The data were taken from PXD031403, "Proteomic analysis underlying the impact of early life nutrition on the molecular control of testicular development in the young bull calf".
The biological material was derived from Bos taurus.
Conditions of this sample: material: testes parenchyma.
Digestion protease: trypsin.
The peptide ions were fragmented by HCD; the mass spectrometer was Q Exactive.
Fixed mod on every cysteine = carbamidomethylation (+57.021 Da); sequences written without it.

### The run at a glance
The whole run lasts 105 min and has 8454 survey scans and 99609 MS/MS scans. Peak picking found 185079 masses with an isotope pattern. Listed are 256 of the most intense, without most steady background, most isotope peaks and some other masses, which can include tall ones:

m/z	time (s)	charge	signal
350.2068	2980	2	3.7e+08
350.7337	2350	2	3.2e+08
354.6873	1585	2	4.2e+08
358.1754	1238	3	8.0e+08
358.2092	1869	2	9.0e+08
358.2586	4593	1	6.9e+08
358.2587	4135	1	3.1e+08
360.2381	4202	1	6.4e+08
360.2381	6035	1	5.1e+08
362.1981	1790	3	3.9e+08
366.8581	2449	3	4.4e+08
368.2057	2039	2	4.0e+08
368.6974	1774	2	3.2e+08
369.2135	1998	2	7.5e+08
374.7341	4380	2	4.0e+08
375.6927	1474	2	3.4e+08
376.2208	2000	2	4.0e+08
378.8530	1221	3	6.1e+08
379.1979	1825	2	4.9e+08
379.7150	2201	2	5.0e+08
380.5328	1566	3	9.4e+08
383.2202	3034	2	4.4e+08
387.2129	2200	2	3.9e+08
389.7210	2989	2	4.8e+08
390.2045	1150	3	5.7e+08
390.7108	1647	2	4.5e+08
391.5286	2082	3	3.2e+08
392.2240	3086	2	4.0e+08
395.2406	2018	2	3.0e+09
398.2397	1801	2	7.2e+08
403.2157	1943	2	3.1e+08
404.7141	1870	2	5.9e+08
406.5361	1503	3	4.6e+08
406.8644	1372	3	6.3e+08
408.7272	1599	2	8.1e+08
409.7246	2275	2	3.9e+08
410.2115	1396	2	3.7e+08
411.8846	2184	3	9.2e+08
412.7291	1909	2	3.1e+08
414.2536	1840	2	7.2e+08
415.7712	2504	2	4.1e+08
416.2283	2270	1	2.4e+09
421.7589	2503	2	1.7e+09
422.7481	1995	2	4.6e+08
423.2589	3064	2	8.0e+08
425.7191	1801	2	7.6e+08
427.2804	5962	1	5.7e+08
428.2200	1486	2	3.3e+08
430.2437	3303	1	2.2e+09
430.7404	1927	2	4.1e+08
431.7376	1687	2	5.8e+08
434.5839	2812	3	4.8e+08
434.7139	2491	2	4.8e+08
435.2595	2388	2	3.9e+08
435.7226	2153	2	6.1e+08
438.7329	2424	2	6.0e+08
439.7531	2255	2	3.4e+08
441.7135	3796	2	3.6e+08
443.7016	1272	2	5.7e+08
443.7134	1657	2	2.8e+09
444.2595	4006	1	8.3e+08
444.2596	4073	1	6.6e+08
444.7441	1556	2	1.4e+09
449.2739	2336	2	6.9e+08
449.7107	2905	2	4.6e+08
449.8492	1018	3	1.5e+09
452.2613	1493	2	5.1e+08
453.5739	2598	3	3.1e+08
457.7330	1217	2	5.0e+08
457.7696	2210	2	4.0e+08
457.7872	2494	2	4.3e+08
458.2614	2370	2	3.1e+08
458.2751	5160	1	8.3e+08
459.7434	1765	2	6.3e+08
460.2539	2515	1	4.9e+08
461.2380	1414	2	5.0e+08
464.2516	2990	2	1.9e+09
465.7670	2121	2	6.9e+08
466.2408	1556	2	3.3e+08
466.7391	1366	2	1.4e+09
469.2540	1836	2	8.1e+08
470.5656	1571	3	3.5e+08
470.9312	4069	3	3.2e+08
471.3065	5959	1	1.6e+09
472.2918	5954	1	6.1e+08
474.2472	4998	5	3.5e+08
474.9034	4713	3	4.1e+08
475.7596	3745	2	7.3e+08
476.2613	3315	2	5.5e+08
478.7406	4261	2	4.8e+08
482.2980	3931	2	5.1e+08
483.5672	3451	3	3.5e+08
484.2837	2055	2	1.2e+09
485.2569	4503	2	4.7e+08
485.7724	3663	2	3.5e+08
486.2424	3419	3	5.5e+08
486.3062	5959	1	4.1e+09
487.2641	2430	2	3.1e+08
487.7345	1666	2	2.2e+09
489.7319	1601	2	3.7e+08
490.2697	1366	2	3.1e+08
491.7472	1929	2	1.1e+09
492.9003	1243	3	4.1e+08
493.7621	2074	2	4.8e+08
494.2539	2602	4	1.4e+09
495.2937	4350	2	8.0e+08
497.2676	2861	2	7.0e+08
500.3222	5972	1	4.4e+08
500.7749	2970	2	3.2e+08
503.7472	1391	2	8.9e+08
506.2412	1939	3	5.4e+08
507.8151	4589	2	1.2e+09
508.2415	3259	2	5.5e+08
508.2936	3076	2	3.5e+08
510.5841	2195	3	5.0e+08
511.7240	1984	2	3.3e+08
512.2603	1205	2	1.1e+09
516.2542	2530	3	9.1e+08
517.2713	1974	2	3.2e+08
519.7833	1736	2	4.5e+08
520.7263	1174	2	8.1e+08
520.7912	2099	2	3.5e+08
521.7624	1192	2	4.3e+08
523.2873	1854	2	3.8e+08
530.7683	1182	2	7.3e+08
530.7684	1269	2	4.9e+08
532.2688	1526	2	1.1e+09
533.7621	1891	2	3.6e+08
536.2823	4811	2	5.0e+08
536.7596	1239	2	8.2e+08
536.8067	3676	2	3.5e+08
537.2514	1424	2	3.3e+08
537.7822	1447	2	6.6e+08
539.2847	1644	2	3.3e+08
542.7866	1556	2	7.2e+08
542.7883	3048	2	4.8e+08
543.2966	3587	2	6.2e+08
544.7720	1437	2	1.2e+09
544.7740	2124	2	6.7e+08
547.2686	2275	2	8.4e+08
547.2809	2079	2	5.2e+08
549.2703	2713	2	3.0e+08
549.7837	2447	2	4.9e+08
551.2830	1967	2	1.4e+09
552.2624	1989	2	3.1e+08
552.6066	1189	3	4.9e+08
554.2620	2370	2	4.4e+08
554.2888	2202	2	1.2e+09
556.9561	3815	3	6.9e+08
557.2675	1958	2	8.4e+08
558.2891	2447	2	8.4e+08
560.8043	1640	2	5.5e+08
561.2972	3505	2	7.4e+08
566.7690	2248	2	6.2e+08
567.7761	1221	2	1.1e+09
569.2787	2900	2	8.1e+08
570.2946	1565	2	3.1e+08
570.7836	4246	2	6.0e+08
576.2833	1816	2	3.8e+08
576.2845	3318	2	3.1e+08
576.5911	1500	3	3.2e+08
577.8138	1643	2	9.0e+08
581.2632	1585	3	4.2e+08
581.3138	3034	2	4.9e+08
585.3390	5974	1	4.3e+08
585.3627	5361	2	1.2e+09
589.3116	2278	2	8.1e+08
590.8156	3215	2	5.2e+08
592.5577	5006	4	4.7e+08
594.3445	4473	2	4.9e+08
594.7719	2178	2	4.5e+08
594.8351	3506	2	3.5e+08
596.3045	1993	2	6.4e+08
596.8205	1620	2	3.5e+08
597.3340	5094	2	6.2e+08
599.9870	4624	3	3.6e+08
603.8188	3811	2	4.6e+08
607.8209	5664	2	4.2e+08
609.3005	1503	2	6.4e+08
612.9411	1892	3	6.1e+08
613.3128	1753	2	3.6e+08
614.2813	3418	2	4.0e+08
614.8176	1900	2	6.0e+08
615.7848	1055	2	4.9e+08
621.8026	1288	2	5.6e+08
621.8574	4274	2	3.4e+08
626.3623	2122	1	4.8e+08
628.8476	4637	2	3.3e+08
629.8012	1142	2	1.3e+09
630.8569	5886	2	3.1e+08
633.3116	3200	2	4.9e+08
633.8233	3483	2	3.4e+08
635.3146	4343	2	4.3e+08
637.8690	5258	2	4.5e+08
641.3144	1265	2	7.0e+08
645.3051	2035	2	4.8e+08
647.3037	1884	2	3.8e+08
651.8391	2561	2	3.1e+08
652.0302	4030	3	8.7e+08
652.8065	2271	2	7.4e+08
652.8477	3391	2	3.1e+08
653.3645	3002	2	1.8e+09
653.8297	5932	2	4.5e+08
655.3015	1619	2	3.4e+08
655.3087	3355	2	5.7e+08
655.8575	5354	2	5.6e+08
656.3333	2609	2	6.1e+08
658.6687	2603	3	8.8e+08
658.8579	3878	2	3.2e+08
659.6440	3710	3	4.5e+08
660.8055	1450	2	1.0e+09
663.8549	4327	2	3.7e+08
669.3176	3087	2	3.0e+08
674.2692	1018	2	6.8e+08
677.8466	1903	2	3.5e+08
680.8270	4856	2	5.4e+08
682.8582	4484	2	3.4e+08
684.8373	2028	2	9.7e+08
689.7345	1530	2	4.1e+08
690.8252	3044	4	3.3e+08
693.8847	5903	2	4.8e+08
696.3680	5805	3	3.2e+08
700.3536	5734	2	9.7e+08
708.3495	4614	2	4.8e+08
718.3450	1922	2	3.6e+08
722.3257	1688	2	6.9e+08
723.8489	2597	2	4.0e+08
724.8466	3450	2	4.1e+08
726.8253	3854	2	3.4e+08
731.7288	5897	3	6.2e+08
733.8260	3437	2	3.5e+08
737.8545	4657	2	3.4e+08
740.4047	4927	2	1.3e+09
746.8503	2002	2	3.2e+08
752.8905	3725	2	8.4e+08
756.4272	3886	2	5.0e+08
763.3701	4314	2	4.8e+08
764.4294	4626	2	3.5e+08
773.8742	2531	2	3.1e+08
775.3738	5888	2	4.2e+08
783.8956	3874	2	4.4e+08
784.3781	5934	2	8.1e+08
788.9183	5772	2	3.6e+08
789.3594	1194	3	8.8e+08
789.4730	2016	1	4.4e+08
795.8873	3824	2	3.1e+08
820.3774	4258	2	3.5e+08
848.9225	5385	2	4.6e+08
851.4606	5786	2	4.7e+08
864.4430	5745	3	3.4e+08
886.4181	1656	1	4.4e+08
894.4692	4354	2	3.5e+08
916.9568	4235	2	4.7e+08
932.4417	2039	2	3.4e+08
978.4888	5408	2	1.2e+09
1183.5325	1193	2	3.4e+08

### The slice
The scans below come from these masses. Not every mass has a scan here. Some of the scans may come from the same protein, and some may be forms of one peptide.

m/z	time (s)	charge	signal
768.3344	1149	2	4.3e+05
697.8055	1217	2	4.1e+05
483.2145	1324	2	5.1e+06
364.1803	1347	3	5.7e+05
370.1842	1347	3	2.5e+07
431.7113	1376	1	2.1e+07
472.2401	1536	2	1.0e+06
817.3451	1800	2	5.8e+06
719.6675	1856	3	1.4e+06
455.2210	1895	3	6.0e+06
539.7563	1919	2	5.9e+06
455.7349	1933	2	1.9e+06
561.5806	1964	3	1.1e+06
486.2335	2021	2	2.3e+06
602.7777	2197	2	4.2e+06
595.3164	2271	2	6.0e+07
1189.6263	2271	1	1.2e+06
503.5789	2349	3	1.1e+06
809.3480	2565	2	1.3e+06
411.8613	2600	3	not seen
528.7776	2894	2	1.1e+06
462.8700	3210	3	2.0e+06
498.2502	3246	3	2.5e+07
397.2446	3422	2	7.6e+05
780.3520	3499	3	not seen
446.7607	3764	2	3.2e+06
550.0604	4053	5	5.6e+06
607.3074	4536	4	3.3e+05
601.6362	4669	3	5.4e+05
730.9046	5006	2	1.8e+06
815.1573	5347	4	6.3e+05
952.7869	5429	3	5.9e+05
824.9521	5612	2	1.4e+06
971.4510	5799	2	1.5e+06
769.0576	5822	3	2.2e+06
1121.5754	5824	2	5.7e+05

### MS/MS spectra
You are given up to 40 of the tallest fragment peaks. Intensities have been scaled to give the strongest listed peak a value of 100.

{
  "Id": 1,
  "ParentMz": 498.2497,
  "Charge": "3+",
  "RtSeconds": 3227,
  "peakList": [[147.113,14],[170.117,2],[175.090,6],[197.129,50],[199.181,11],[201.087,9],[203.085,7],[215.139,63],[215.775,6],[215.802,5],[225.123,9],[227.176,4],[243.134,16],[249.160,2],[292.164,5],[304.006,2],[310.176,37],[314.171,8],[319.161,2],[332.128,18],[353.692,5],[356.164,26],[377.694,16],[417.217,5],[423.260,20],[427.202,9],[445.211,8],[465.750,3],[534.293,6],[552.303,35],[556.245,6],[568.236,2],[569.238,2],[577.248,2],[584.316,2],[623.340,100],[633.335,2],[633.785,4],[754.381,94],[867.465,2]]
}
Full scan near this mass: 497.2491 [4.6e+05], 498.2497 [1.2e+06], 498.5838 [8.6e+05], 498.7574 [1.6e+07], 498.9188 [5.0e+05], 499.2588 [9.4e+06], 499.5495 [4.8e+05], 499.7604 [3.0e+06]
Explained peaks: y1 (147.11), a2 (199.18), b2 (227.18), y3 (319.16), y9-18^2 (568.24), y9^2 (577.25), y5 (633.34), y10^2 (633.79)
Shortlist: {"LLIEM[+15.9949]EDWKGDK": "good"}
Another precursor seems to contribute: EIMAEIYK [z=2] - b2 (243.13), y2 (310.18), y3 (423.26), b4 (445.21), y4 (552.30), y5 (623.34), y6 (754.38), y7 (867.47)

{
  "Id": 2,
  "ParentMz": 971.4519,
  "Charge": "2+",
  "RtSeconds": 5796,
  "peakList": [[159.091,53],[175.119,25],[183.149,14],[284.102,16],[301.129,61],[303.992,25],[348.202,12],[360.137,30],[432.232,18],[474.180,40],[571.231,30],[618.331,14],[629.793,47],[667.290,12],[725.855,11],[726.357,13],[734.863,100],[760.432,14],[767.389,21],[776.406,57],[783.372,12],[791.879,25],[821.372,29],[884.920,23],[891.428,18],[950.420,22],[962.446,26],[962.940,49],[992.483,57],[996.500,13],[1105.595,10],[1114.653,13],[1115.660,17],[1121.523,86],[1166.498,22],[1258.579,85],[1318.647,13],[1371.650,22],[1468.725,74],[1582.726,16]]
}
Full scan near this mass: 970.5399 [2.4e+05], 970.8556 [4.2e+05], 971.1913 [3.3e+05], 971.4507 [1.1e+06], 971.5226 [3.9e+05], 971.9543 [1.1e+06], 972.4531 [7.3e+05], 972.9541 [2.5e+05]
Explained peaks: imm(W) (159.09), y1 (175.12), int(WN) (301.13), int(PLH) (348.20), b2 (360.14), y3 (432.23), b3 (474.18), b4 (571.23), y5 (618.33), y11^2 (629.79), b5-17 (667.29), y13-18^2 (725.86), y13-17^2 (726.36), y13^2 (734.86), y7 (776.41), y14-17^2 (783.37), y14^2 (791.88), b6 (821.37), y15^2 (884.92), y8 (891.43), b7 (950.42), precursor-18^2 (962.45), precursor-17^2 (962.94), y9 (992.48), y10 (1121.52), b9 (1166.50), y11 (1258.58), y12 (1371.65), y13 (1468.73)
Shortlist: {"[+42.0106]-MWNPLHETDSASVAWR": "firm"}

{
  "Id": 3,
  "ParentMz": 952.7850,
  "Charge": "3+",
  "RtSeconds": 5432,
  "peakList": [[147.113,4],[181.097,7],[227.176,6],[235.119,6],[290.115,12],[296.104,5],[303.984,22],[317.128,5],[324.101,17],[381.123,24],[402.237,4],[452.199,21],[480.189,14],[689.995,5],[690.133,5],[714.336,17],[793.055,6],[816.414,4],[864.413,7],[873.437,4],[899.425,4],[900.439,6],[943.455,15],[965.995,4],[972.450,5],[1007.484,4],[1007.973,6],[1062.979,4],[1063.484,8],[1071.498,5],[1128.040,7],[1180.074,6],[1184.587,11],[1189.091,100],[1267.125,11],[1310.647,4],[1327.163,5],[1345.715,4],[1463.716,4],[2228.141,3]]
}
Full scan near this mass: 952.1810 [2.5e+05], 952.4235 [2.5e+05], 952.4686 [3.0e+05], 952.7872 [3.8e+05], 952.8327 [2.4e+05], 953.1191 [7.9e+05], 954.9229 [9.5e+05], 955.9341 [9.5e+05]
Explained peaks: y1 (147.11), a2 (296.10), int(CGV) (317.13), b2 (324.10), b3 (381.12), y4 (402.24), a4 (452.20), b4 (480.19), y15^2 (816.41), y17^2 (966.00), y21-18^2 (1180.07), y21^2 (1189.09), y23^2 (1267.13), y12 (1345.72)
Shortlist: {"YCGVPGEYWLGNDRISQLTNMGPTK": "good"}

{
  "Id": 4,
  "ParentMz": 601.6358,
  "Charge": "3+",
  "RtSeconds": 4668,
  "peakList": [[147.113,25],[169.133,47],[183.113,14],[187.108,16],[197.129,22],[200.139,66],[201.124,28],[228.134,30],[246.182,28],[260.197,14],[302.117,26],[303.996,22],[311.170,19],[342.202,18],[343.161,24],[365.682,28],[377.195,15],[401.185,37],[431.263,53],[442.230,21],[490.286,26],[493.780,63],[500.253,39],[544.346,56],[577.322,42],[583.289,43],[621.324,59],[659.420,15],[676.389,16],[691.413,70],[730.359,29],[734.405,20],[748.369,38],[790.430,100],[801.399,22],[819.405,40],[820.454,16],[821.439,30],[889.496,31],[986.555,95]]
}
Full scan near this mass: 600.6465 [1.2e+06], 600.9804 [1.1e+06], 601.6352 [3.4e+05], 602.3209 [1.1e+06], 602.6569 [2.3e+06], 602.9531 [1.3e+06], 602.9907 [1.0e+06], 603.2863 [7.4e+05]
Explained peaks: b2 (187.11), y5^2 (311.17), y3 (377.20), y4 (490.29), y5 (621.32), y6 (734.41), y7 (821.44)
Shortlist: {"SVHYPPETASIMLMAR": "good"}

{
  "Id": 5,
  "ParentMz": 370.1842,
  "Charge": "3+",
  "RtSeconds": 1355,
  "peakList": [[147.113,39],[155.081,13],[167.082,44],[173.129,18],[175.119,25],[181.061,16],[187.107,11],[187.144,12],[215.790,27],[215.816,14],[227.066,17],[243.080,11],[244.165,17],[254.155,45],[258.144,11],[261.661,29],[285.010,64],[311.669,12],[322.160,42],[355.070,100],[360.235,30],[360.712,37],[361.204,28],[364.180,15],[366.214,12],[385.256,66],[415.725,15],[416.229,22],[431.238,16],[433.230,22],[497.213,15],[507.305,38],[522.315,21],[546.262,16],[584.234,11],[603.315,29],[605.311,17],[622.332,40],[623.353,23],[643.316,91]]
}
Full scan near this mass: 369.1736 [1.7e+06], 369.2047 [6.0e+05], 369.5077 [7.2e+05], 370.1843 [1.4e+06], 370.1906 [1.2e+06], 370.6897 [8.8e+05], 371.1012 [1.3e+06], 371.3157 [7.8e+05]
Explained peaks: y1 (147.11), b2-17 (227.07), y4^2 (254.16), y5^2 (311.67), y3 (360.24), y6^2 (361.20), precursor-18^3 (364.18), y8^2 (433.23), y4 (507.31), b6-18 (584.23), y5 (622.33)
Shortlist: {"QDGSVDFGRK": "firm"}

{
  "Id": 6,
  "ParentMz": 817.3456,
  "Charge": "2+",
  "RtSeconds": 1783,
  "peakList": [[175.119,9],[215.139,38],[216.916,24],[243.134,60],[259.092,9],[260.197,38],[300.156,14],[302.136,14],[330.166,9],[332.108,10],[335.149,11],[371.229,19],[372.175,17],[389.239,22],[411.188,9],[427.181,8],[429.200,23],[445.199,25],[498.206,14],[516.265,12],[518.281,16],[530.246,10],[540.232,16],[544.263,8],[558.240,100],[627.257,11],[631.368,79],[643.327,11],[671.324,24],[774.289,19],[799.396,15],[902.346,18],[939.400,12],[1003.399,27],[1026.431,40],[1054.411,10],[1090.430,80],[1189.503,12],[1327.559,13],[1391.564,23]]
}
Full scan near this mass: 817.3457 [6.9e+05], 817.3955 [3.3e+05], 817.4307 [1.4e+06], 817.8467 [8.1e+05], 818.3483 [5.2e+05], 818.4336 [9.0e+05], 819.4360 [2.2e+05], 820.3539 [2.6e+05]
Explained peaks: y1 (175.12), a2 (215.14), b2 (243.13), int(SDV) (302.14), b3 (330.17), int(ESD) (332.11), y2 (335.15), b4-18 (427.18), b4 (445.20), y3 (498.21), a5 (516.27), b5 (544.26), y4 (627.26), y5 (774.29), y6 (902.35), y7-64 (939.40), y7 (1003.40), y8-64 (1026.43), y8 (1090.43), y9 (1189.50), y11-64 (1327.56), y11 (1391.56)
Shortlist: {"LESDVSTQM[+15.9949]EYCR": "firm"}

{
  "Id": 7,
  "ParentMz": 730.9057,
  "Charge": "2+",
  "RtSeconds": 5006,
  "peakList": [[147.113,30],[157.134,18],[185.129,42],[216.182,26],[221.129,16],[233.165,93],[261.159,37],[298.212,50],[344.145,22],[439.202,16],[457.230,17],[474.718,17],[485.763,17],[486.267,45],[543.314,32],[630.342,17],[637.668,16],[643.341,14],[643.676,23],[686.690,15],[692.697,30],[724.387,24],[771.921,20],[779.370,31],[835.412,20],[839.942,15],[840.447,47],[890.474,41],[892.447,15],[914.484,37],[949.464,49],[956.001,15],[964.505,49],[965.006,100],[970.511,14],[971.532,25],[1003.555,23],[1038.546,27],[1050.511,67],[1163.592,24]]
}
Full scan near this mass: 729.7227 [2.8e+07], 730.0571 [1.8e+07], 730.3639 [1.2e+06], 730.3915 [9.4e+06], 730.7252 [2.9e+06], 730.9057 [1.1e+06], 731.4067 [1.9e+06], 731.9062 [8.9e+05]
Explained peaks: y1 (147.11), a2 (157.13), b2 (185.13), b3 (298.21), y5 (543.31), y6 (630.34), y8 (892.45), y9 (949.46), y10 (1050.51), y11 (1163.59)
Shortlist: {"ALLLTGDFSPAVEK": "firm"}

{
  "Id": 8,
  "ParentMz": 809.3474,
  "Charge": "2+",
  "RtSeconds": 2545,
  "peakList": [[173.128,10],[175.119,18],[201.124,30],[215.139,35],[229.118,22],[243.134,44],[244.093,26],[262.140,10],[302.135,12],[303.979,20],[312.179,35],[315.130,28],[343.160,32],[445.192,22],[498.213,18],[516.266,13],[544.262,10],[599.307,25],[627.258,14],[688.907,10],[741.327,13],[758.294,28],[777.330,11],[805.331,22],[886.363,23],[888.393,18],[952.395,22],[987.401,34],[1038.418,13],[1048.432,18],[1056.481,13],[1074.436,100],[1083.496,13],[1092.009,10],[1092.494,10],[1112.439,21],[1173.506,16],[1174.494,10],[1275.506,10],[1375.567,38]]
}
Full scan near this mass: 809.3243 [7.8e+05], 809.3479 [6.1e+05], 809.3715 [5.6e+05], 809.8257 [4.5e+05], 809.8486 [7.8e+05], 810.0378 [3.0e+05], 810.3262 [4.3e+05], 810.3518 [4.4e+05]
Relative to scan 6, the neutral mass is about 16.00 Da lighter. Recurring here: scan 6's b2, b4, b5, y1, y3 and y4. Moved by the same mass: scan 6's y5 to 758.29, y6 to 886.36, y7 to 987.40, y8 to 1074.44, y9 to 1173.51.
Explained peaks: y1 (175.12), a2 (215.14), b2 (243.13), int(SDV) (302.14), b4 (445.19), y3 (498.21), a5 (516.27), b5 (544.26), y4 (627.26), y5 (758.29), y6 (886.36), y7 (987.40), y8 (1074.44), y9 (1173.51), y11 (1375.57)
Shortlist: {"LESDVSTQMEYCR": "firm"}

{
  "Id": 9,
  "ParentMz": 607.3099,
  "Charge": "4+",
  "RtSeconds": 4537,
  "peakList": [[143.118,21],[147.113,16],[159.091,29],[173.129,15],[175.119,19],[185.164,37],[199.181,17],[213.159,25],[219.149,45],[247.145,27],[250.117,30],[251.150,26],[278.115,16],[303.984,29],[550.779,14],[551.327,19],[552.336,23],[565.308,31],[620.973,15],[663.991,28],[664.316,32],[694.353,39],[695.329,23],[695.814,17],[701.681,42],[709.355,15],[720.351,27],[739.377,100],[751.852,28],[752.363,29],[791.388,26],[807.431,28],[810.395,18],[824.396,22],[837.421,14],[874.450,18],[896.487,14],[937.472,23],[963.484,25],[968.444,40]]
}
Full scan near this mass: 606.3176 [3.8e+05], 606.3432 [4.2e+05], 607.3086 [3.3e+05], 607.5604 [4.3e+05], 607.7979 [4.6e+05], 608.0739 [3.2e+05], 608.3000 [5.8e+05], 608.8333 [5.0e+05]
Explained peaks: y1 (175.12), y4 (565.31), y5 (694.35), y18^3 (701.68), y19^3 (739.38), b14-18^2 (751.85), y6 (807.43), b15^2 (810.40)
Shortlist: {"IPISHFESGHDQATVIENLYR": "tentative", "IPISHFESGHDQATVLENLYR": "tentative"}
These differ only by I and L, which have the same mass.

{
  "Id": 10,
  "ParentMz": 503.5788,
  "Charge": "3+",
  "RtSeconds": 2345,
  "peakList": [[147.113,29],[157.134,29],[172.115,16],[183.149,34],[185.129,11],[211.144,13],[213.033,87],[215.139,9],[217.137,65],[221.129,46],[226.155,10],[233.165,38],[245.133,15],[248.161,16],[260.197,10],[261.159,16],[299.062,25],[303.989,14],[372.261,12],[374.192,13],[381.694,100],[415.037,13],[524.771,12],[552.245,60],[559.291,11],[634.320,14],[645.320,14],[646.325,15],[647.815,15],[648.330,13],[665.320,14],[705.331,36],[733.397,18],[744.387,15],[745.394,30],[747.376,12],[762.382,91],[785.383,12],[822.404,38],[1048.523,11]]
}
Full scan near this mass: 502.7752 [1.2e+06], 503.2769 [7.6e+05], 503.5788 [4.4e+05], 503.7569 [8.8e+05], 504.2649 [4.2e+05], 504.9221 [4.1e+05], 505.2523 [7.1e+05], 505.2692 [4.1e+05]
Explained peaks: y1 (147.11), y2 (248.16), y10^2 (647.82), y11^2 (705.33), y6-18 (733.40)
Shortlist: {"VDEERENFLETK": "good"}

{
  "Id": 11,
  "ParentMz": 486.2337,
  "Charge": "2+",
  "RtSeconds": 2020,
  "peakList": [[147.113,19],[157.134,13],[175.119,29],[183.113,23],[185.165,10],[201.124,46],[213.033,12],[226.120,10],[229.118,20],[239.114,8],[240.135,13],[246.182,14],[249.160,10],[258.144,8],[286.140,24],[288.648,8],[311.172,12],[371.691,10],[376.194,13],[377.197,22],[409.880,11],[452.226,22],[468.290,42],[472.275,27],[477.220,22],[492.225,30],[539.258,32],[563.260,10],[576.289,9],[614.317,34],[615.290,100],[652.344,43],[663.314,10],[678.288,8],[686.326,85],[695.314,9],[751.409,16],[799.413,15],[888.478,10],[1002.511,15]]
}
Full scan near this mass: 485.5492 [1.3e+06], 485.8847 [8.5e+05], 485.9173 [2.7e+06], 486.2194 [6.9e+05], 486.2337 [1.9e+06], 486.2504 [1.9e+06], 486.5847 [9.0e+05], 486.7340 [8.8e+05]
Explained peaks: y1 (175.12), a3 (258.14), b3 (286.14), y3 (452.23), y4 (615.29), y5 (686.33), y6 (799.41)
Shortlist: {"GDLAYNYR": "firm"}
Another precursor seems to contribute: DIRDYNDADMAR [z=3] - b2 (229.12), y3 (377.20), y4 (492.23), y5 (563.26), b5 (663.31), y6 (678.29)

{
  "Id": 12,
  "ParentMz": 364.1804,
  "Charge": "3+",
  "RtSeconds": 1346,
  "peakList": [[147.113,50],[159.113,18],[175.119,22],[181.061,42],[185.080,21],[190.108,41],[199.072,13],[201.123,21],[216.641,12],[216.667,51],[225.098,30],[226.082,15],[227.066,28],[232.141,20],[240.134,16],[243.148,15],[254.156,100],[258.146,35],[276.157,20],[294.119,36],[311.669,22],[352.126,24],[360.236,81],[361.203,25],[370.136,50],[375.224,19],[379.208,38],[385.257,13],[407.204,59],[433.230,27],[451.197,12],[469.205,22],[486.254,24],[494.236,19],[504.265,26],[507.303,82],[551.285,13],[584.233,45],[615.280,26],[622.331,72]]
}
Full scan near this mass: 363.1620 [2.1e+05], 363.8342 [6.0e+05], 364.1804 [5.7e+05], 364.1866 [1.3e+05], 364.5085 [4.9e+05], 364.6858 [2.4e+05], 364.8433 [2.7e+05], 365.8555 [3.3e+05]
Against scan 5, this peptide measures about 18.01 Da lighter. The peaks in common include that scan's y1, y3, y4, y4^2, y5, y5^2, y6^2 and y8^2.
Explained peaks: y1 (147.11), b2 (226.08), y4^2 (254.16), y5^2 (311.67), b4-18 (352.13), y3 (360.24), y6^2 (361.20), b4 (370.14), y8^2 (433.23), b5-18 (451.20), b5 (469.21), y4 (507.30), b6 (584.23), y5 (622.33)
Shortlist: {"QD[-18.0106]GSVDFGRK": "fair", "QDGS[-18.0106]VDFGRK": "speculative"}
Positional isomers that this scan does not fully resolve.

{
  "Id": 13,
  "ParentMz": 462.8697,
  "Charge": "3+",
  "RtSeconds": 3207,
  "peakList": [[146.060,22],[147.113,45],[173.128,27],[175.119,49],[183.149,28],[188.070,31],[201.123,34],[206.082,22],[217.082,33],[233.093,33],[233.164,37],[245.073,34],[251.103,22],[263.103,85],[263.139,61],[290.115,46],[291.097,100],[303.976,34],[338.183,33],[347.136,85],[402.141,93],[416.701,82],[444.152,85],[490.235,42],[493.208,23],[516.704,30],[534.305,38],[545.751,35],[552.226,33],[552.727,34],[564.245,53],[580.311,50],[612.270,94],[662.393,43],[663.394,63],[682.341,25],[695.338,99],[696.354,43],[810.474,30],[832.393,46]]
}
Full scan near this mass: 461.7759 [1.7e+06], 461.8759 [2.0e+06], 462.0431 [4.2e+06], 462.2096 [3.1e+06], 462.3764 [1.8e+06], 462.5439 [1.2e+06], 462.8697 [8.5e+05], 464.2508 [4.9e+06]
Explained peaks: y1 (175.12), a2 (251.10), y6^2 (416.70), y7^2 (490.24), y8-18^2 (545.75), y4 (580.31), y9^2 (612.27), y5 (695.34), y6 (832.39)
Shortlist: {"YDEFHDYLER": "firm"}

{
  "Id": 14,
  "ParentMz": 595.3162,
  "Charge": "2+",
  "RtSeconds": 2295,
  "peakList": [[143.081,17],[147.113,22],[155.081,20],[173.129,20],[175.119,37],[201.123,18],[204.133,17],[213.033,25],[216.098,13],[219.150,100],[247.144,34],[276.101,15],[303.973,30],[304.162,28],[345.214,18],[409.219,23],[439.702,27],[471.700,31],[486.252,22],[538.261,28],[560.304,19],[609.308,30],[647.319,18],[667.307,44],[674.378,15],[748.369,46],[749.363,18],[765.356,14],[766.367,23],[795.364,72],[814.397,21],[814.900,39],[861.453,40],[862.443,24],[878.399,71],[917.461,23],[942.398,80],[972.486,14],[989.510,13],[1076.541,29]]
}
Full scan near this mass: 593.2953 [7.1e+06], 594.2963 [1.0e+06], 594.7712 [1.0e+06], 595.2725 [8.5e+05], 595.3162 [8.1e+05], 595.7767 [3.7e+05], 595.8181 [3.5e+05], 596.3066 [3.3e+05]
Explained peaks: y1 (147.11), a2 (173.13), b2 (201.12), y3 (345.21), y9-18^2 (486.25), y6 (647.32), y7 (748.37), y8 (861.45), y9-17 (972.49), y9 (989.51), y10 (1076.54)
Shortlist: {"ISQLTNMGPTK": "firm"}
Another precursor seems to contribute: FVM[+15.9949]QEEFSR [z=2] - y1 (175.12), b2 (247.14), y3 (409.22), y4 (538.26), y5 (667.31), y6 (795.36), y7 (942.40)

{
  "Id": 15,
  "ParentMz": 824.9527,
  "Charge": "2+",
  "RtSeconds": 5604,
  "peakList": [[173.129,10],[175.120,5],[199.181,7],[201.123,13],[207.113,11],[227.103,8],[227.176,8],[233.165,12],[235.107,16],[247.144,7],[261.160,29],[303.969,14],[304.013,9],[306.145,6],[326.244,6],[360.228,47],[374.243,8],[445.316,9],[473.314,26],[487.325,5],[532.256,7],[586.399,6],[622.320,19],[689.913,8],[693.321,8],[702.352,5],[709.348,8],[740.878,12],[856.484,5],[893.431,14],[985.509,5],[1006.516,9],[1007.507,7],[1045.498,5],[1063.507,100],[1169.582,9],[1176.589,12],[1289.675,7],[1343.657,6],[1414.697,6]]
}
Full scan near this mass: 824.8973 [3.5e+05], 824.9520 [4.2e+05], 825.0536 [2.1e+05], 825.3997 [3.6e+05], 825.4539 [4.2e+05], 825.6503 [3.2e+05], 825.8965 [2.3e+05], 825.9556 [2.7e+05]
Explained peaks: int(LL-28) (199.18), int(SF-28) (207.11), int(PE) (227.10), int(LL) (227.18), a2 (233.17), int(SF) (235.11), int(FV) (247.14), b2 (261.16), int(VLL) (326.24), b3 (360.23), a4 (445.32), b4 (473.31), y10^2 (532.26), b5 (586.40), y6 (622.32), y7 (709.35), y10-18 (1045.50), y10 (1063.51), y11 (1176.59), y12 (1289.68)
Shortlist: {"LFVLLPEQSPGSFSK": "good"}

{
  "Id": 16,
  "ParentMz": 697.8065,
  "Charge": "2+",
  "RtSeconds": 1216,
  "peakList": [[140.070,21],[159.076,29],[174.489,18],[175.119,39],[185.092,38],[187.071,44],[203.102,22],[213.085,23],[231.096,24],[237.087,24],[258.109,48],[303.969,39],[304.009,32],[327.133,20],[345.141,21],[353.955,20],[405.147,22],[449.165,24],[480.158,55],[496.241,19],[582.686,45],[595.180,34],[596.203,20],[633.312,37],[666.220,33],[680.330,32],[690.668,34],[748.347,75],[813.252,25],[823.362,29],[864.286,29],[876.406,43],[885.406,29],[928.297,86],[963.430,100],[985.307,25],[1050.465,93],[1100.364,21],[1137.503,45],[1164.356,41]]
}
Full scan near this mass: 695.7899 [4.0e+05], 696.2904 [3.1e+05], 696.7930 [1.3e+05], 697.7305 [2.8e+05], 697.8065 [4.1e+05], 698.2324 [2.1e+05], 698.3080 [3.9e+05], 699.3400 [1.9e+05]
Explained peaks: a2 (159.08), y1 (175.12), b2 (187.07), b3 (258.11), b4-18 (327.13), b4 (345.14), y5 (633.31), y6 (748.35), y7 (876.41), y8 (963.43), y9 (1050.47), y10 (1137.50)
Shortlist: {"ADASSSQDSELER": "firm"}

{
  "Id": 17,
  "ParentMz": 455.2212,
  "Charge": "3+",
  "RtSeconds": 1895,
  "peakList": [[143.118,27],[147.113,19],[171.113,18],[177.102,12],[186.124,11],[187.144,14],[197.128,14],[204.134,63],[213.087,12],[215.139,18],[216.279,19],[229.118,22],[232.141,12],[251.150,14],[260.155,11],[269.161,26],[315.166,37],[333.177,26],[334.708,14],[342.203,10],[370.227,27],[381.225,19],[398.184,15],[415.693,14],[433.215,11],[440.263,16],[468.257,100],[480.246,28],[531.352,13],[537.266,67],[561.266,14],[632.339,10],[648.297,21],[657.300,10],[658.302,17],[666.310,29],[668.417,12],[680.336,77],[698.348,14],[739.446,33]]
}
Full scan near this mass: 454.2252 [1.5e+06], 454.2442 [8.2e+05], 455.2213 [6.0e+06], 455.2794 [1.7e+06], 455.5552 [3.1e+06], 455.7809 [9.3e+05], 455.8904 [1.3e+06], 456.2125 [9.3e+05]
Explained peaks: y1 (147.11), y2-18 (186.12), y2 (204.13), int(PD) (213.09), a2 (215.14), y3-18 (315.17), y3 (333.18), b3-18 (381.23), b4-18 (468.26), y4 (480.25), y5 (537.27), y10^2 (561.27), y6-18 (648.30), y6 (666.31), b6-18 (680.34), b6 (698.35)
Shortlist: {"ELRSPDEGFEGK": "firm"}

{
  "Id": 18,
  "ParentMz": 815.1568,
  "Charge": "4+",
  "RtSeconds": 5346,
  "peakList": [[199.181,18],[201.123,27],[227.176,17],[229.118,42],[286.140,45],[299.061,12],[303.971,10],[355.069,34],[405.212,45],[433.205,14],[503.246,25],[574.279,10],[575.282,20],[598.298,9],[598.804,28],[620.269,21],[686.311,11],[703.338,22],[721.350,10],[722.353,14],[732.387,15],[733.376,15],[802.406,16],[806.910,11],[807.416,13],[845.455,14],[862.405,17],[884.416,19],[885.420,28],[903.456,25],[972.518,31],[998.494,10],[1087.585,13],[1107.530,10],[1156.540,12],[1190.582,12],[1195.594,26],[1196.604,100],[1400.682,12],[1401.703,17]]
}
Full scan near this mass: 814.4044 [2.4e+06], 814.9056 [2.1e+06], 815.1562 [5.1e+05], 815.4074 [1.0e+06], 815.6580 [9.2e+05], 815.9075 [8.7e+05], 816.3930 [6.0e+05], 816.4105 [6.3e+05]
Explained peaks: a2 (199.18), b2 (227.18), y5 (575.28), y6-17 (686.31), y6 (703.34), y7 (802.41), y8 (903.46)
Shortlist: {"LLIEM[+15.9949]EDWKGDKVTALYEGFTVQNEANK": "tentative"}

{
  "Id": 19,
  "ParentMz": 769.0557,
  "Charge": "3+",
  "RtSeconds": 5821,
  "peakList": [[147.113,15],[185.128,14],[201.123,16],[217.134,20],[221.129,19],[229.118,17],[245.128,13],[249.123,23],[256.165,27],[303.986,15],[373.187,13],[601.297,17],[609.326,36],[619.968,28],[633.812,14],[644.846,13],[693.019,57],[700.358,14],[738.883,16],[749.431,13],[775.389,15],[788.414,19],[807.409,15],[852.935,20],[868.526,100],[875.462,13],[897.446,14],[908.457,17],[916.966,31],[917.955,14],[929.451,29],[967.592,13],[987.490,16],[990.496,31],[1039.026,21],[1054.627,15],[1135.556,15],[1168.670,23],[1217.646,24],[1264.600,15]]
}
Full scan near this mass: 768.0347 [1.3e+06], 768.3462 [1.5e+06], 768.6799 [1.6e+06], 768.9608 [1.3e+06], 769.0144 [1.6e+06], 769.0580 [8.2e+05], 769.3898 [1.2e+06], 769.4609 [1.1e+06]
Explained peaks: y1 (147.11), a2 (201.12), b2 (229.12), int(PFQ) (373.19), b5 (601.30), y18^3 (693.02), y13^2 (738.88), y6 (775.39), y14^2 (788.41), y15^2 (852.94), y16-17^2 (908.46), y16^2 (916.97), y17^2 (990.50), y18^2 (1039.03), y10 (1135.56), y11 (1264.60)
Shortlist: {"LDPFQEVVLESSSVDELRDK": "firm"}
Another precursor seems to contribute: ALALNSVPLQLELR [z=2] - b2 (185.13), b3 (256.17), y7 (868.53), y8 (967.59), y9 (1054.63), y10 (1168.67)

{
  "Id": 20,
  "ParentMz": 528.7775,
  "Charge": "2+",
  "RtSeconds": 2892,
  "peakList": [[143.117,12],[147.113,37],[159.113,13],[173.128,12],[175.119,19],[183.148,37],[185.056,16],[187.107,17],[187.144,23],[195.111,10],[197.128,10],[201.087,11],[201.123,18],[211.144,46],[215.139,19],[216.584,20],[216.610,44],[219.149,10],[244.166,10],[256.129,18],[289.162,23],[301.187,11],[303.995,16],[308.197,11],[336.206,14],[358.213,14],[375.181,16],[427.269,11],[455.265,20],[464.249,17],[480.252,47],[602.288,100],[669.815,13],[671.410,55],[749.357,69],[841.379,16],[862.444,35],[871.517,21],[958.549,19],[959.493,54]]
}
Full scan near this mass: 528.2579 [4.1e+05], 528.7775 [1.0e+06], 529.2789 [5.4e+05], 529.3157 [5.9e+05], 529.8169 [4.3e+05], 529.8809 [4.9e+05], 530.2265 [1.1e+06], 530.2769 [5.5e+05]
Explained peaks: none made
Shortlist: unassigned

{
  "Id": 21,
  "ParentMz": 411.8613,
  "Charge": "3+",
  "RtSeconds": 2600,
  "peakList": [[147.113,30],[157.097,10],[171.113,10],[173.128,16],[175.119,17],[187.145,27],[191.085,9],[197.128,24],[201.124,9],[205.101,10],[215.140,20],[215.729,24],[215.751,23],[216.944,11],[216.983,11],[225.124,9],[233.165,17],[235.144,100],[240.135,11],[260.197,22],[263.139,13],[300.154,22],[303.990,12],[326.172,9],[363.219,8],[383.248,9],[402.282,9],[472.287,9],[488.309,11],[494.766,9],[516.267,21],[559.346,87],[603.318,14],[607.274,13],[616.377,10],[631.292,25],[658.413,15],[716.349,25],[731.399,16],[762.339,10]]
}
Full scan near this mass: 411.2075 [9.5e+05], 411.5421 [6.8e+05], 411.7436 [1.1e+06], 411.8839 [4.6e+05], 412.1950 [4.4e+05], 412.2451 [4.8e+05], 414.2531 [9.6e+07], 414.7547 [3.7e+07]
Explained peaks: y1 (175.12), a2 (215.14), b2-18 (225.12), b3 (300.15), y4 (516.27), y5 (631.29), y6 (762.34)
Shortlist: {"ELGATMDGFHR": "firm"}

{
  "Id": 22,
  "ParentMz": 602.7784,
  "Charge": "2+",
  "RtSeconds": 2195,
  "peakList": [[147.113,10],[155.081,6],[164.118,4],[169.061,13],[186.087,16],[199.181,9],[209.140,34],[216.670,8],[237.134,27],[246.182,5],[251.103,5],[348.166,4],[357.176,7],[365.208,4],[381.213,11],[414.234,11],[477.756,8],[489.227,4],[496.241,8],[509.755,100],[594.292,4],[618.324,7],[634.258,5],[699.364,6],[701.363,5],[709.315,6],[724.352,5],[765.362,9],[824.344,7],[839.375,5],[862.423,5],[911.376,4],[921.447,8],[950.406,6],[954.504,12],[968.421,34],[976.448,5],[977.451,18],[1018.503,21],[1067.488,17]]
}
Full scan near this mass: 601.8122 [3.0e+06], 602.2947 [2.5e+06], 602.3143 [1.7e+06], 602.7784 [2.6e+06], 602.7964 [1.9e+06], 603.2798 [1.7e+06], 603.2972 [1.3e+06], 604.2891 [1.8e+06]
Explained peaks: y1 (147.11), a2 (209.14), b2 (237.13), b3-18 (348.17), y3 (381.21), y4 (496.24), b5 (594.29), b6 (709.32), y6 (724.35), b7 (824.34), y7 (839.38), b8 (911.38), y8-18 (950.41), y8 (968.42), y9 (1067.49)
Shortlist: {"HVEDLDDSFK": "firm"}

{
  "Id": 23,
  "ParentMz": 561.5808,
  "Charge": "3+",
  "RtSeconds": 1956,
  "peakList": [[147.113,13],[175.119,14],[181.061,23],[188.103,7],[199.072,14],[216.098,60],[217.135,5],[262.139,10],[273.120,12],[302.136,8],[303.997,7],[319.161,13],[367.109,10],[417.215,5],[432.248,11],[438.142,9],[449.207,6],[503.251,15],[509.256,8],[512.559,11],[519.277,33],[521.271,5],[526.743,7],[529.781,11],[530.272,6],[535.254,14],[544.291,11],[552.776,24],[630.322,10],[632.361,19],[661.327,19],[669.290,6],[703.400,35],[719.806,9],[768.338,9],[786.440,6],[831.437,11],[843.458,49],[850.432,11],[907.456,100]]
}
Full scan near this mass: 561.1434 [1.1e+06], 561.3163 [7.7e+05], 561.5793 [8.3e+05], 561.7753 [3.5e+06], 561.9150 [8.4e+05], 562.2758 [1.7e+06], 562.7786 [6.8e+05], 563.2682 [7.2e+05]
Explained peaks: y1 (147.11), a2 (217.14), y13^3 (512.56), y5 (630.32), y11^2 (669.29), y12^2 (719.81), y13^2 (768.34)
Shortlist: {"FPTDYDEGQDDRPK": "fair"}

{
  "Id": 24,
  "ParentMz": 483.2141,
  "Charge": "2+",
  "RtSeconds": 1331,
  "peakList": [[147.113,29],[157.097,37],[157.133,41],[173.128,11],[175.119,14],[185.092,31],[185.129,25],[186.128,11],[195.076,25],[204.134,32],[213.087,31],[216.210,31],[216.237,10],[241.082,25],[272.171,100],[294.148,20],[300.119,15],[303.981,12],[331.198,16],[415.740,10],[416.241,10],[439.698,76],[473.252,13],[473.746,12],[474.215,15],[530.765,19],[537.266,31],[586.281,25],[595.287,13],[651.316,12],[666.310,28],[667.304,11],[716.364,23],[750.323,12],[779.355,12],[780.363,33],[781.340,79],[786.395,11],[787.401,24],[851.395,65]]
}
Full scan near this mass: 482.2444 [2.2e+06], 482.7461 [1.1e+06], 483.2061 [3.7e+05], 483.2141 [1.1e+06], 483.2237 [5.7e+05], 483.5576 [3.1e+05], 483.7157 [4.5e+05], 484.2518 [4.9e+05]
Against scan 17, this peptide measures about 398.23 Da lighter. Shared peaks include scan 17's y1, y2, y5 and y6. Moved by the same mass: that scan's b6 to 300.12 (b3 here).
Explained peaks: y1 (147.11), a2 (157.10), b2 (185.09), y2 (204.13), b3 (300.12), y8^2 (439.70), y5 (537.27), y6 (666.31), y7 (781.34)
Shortlist: {"SPDEGFEGK": "firm"}

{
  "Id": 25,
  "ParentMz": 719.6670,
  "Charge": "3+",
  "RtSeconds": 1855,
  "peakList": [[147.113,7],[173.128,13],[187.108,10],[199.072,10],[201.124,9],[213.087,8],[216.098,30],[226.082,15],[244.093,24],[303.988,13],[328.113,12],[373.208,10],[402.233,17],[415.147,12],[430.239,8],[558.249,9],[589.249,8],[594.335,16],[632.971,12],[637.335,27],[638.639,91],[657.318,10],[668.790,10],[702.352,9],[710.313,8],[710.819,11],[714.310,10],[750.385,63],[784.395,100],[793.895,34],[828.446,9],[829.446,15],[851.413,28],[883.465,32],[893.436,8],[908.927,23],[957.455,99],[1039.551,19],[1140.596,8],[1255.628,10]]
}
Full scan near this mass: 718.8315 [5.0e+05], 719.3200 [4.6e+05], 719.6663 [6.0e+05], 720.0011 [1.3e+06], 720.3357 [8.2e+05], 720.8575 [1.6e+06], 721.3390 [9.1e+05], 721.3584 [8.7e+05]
Explained peaks: int(PD) (213.09), a2 (216.10), b2-18 (226.08), b2 (244.09), int(PDD) (328.11), int(PDDS) (415.15), y5 (594.34), y11^2 (637.34), y17^3 (638.64), y13^2 (750.39), y14^2 (793.90), y15^2 (851.41), y16^2 (908.93), y17^2 (957.46)
Shortlist: {"NEPDDSPEPAERPEPPQPR": "good"}

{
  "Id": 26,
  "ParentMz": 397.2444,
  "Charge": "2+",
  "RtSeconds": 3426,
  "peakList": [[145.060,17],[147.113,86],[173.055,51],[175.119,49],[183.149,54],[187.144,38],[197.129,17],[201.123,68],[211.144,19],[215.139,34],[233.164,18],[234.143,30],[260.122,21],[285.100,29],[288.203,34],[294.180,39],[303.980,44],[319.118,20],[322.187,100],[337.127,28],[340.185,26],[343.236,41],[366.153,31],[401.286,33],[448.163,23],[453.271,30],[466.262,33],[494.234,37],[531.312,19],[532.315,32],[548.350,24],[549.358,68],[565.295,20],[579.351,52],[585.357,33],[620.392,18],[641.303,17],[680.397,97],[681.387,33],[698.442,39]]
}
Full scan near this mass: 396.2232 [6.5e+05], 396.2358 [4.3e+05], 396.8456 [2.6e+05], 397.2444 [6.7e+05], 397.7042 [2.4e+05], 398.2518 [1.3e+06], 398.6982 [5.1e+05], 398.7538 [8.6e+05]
Explained peaks: y1 (147.11), a2 (187.14), b2-18 (197.13), b2 (215.14), y2 (294.18), y4 (466.26), y5 (579.35), y6 (680.40)
Shortlist: {"ITLATFK": "firm"}

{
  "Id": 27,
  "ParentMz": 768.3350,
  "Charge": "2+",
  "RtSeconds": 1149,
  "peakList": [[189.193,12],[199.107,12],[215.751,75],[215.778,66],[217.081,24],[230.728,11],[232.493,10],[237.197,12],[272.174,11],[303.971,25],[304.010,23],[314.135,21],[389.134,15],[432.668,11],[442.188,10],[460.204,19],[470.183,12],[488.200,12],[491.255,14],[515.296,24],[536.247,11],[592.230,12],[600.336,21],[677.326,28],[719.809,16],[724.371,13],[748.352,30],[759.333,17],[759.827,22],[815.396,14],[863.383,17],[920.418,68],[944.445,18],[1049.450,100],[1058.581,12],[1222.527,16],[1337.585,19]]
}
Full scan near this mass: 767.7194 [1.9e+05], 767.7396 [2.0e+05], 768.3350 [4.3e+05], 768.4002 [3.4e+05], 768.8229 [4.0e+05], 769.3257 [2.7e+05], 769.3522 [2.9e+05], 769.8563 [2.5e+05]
Explained peaks: b2 (199.11), b3 (314.14), y4 (515.30), b5 (592.23), y12^2 (719.81), precursor-18^2 (759.33), precursor-17^2 (759.83), y7 (815.40), y8 (944.45), y10 (1222.53), y11 (1337.59)
Shortlist: {"PTDYDEGQDDRPK": "firm"}

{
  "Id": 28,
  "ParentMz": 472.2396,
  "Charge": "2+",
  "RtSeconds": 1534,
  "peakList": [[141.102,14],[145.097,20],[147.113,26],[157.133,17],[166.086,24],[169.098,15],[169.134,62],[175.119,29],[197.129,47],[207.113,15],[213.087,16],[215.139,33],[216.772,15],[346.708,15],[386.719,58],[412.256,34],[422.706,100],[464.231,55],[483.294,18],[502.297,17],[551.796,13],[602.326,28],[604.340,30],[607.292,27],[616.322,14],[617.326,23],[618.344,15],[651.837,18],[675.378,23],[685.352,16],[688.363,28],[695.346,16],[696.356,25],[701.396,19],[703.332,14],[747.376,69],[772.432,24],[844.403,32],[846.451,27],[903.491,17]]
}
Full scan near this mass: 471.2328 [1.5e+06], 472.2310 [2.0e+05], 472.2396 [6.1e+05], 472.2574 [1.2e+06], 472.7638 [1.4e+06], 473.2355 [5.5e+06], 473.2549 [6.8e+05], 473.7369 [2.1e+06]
Explained peaks: y1 (147.11), a2 (169.13), b2 (197.13), y7^2 (422.71), y7 (844.40)
Shortlist: {"VPDELQDK": "good"}

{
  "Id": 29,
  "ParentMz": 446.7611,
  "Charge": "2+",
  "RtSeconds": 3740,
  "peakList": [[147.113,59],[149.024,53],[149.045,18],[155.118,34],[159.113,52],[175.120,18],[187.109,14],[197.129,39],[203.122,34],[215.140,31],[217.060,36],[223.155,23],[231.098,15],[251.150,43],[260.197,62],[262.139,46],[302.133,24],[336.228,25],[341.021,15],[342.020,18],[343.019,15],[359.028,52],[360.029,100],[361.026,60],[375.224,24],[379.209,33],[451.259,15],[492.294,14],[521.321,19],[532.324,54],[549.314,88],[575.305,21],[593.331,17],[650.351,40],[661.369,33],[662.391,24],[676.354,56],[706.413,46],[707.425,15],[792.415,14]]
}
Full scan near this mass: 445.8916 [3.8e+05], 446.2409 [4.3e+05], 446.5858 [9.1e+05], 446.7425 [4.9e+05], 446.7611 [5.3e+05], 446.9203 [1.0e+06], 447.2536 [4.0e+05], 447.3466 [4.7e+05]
Explained peaks: y1 (147.11), a2 (159.11), b2 (187.11), y5 (593.33), y6 (706.41)
Shortlist: {"SVILEGFK": "good"}

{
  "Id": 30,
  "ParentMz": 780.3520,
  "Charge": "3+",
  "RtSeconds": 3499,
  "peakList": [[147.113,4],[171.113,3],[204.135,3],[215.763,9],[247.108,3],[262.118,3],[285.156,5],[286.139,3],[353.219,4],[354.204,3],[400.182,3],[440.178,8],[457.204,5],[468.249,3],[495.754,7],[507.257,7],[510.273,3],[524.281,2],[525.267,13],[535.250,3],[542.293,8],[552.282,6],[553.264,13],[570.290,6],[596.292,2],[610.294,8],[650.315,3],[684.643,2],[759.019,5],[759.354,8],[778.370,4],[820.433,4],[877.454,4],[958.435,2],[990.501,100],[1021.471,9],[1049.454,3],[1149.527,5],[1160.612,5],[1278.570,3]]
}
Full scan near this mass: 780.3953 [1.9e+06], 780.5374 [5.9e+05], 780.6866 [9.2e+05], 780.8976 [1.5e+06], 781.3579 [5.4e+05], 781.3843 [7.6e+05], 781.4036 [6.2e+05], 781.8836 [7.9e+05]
Explained peaks: y1 (147.11), y2 (204.14), y9^2 (510.27), y11^2 (596.29), y19^3 (684.64), precursor-64^3 (759.02), precursor-64^3 13C (759.35)
Shortlist: {"TGEHDFGAAFDGDGDRNM[+15.9949]ILGK": "tentative"}

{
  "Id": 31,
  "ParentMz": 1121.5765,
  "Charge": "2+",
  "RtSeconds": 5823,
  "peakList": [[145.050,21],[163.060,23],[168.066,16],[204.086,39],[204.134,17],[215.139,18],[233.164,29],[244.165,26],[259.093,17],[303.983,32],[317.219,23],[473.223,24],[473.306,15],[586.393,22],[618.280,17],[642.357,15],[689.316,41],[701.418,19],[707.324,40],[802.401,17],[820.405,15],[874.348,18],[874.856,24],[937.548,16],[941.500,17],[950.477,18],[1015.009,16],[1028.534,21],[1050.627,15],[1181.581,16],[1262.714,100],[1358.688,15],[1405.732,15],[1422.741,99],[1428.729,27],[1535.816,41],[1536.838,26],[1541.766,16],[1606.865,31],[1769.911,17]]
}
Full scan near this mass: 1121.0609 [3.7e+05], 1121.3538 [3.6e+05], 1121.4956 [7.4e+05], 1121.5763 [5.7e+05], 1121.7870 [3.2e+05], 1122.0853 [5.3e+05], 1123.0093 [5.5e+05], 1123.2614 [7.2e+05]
Explained peaks: y2 (204.13), b2 (215.14), int(EE) (259.09), y3 (317.22), b4 (473.22), y5 (473.31), y6 (586.39), b5-18 (618.28), b6-18 (689.32), y7 (701.42), b6 (707.32), b7-18 (802.40), b7 (820.41), y9 (937.55), y10 (1050.63), y12 (1262.71), y13-17 (1405.73), y13 (1422.74), y14 (1535.82), y15 (1606.87), y16 (1769.91)
Shortlist: {"TIEEYAICPDLHVDLGVLGK": "firm"}

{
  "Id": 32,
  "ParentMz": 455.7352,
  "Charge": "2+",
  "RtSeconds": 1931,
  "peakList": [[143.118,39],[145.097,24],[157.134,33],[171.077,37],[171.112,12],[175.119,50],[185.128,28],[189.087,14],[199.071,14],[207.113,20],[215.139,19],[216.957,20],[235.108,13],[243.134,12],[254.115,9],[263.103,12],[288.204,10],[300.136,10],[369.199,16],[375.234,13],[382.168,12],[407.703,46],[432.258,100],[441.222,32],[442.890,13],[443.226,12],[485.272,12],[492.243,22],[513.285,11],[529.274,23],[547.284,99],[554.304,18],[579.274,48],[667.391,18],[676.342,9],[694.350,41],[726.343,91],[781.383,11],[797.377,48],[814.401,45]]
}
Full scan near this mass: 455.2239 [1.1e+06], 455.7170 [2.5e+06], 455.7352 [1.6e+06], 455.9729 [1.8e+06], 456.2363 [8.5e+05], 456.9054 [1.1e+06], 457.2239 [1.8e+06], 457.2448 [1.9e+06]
Explained peaks: a2 (157.13), y1 (175.12), b2 (185.13), y4 (492.24), y5 (579.27), y6 (726.34), y7 (797.38)
Shortlist: {"LAFSSTER": "firm"}
Another precursor seems to contribute: ESFDGSIR [z=2] - y2 (288.20), y3 (375.23), y4 (432.26), y5 (547.28), y6 (694.35), y7 (781.38)

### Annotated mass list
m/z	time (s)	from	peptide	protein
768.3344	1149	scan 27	PTDYDEGQDDRPK	FGB
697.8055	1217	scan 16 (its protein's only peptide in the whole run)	ADASSSQDSELER	EYA3 (rests on one peptide)
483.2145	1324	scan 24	SPDEGFEGK	FOLH1
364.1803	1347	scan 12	QD[-18.0106]GSVDFGRK (site uncertain)	FGB
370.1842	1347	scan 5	QDGSVDFGRK	FGB
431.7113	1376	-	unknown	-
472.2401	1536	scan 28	VPDELQDK	GIGYF1
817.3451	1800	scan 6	LESDVSTQM[+15.9949]EYCR	FGB
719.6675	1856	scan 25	NEPDDSPEPAERPEPPQPR	TMX3
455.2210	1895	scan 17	ELRSPDEGFEGK	FOLH1
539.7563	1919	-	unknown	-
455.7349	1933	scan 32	LAFSSTER	PMPCA
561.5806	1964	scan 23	FPTDYDEGQDDRPK (uncertain)	FGB, if the peptide is right
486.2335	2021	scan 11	GDLAYNYR	TMX3
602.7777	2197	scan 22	HVEDLDDSFK	TMX3
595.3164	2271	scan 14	ISQLTNMGPTK	FGB
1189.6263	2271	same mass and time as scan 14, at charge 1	ISQLTNMGPTK	FGB
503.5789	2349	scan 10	VDEERENFLETK	MRPL1
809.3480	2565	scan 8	LESDVSTQMEYCR	FGB
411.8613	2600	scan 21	ELGATMDGFHR	WASHC5
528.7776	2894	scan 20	unknown	-
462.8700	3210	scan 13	YDEFHDYLER	USP47
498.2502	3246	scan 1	LLIEM[+15.9949]EDWKGDK	FGB
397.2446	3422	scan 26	ITLATFK	USP47
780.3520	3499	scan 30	TGEHDFGAAFDGDGDRNM[+15.9949]ILGK (uncertain)	PGM1, if the peptide is right
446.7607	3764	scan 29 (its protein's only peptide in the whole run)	SVILEGFK	SMC2 (rests on one peptide)
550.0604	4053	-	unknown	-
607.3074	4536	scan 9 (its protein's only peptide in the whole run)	IPISHFESGHDQATVIENLYR (I or L uncertain)	MAEL (rests on one peptide)
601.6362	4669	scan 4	SVHYPPETASIMLMAR	SMYD5
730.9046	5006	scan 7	ALLLTGDFSPAVEK	MRPL46
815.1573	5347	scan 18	LLIEM[+15.9949]EDWKGDKVTALYEGFTVQNEANK (uncertain)	FGB, if the peptide is right
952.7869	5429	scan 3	YCGVPGEYWLGNDRISQLTNMGPTK	FGB
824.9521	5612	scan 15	LFVLLPEQSPGSFSK	USP47
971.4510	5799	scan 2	[+42.0106]-MWNPLHETDSASVAWR	FOLH1
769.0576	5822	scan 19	LDPFQEVVLESSSVDELRDK	USP47
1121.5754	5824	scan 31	TIEEYAICPDLHVDLGVLGK	PGM1

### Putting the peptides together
- Scans 1, 3, 5, 6, 8, 12, 14 and 27: 6 peptides of Fibrinogen beta chain (FGB, P02676). These scans cover residues 3-15, 189-201, 263-272 and 292-328 of its 468 residues. Scans 18 and 23 may belong here too.
- Scans 2, 17 and 24: 3 peptides of glutamate carboxypeptidase II (FOLH1, F1MUP1). These scans cover residues 1-16 and 484-495 of its 754 residues.
- Scans 11, 22 and 25: 3 peptides of Protein disulfide-isomerase TMX3 (TMX3, A0AAF6DLF6). These scans cover residues 27-36, 107-114 and 422-440 of its 461 residues.
- Scans 13, 15, 19 and 26: 4 peptides of Ubiquitin carboxyl-terminal hydrolase 47 (USP47, A0A3Q1NK97). These scans cover residues 661-670, 824-838, 1060-1066 and 1239-1258 of its 1375 residues.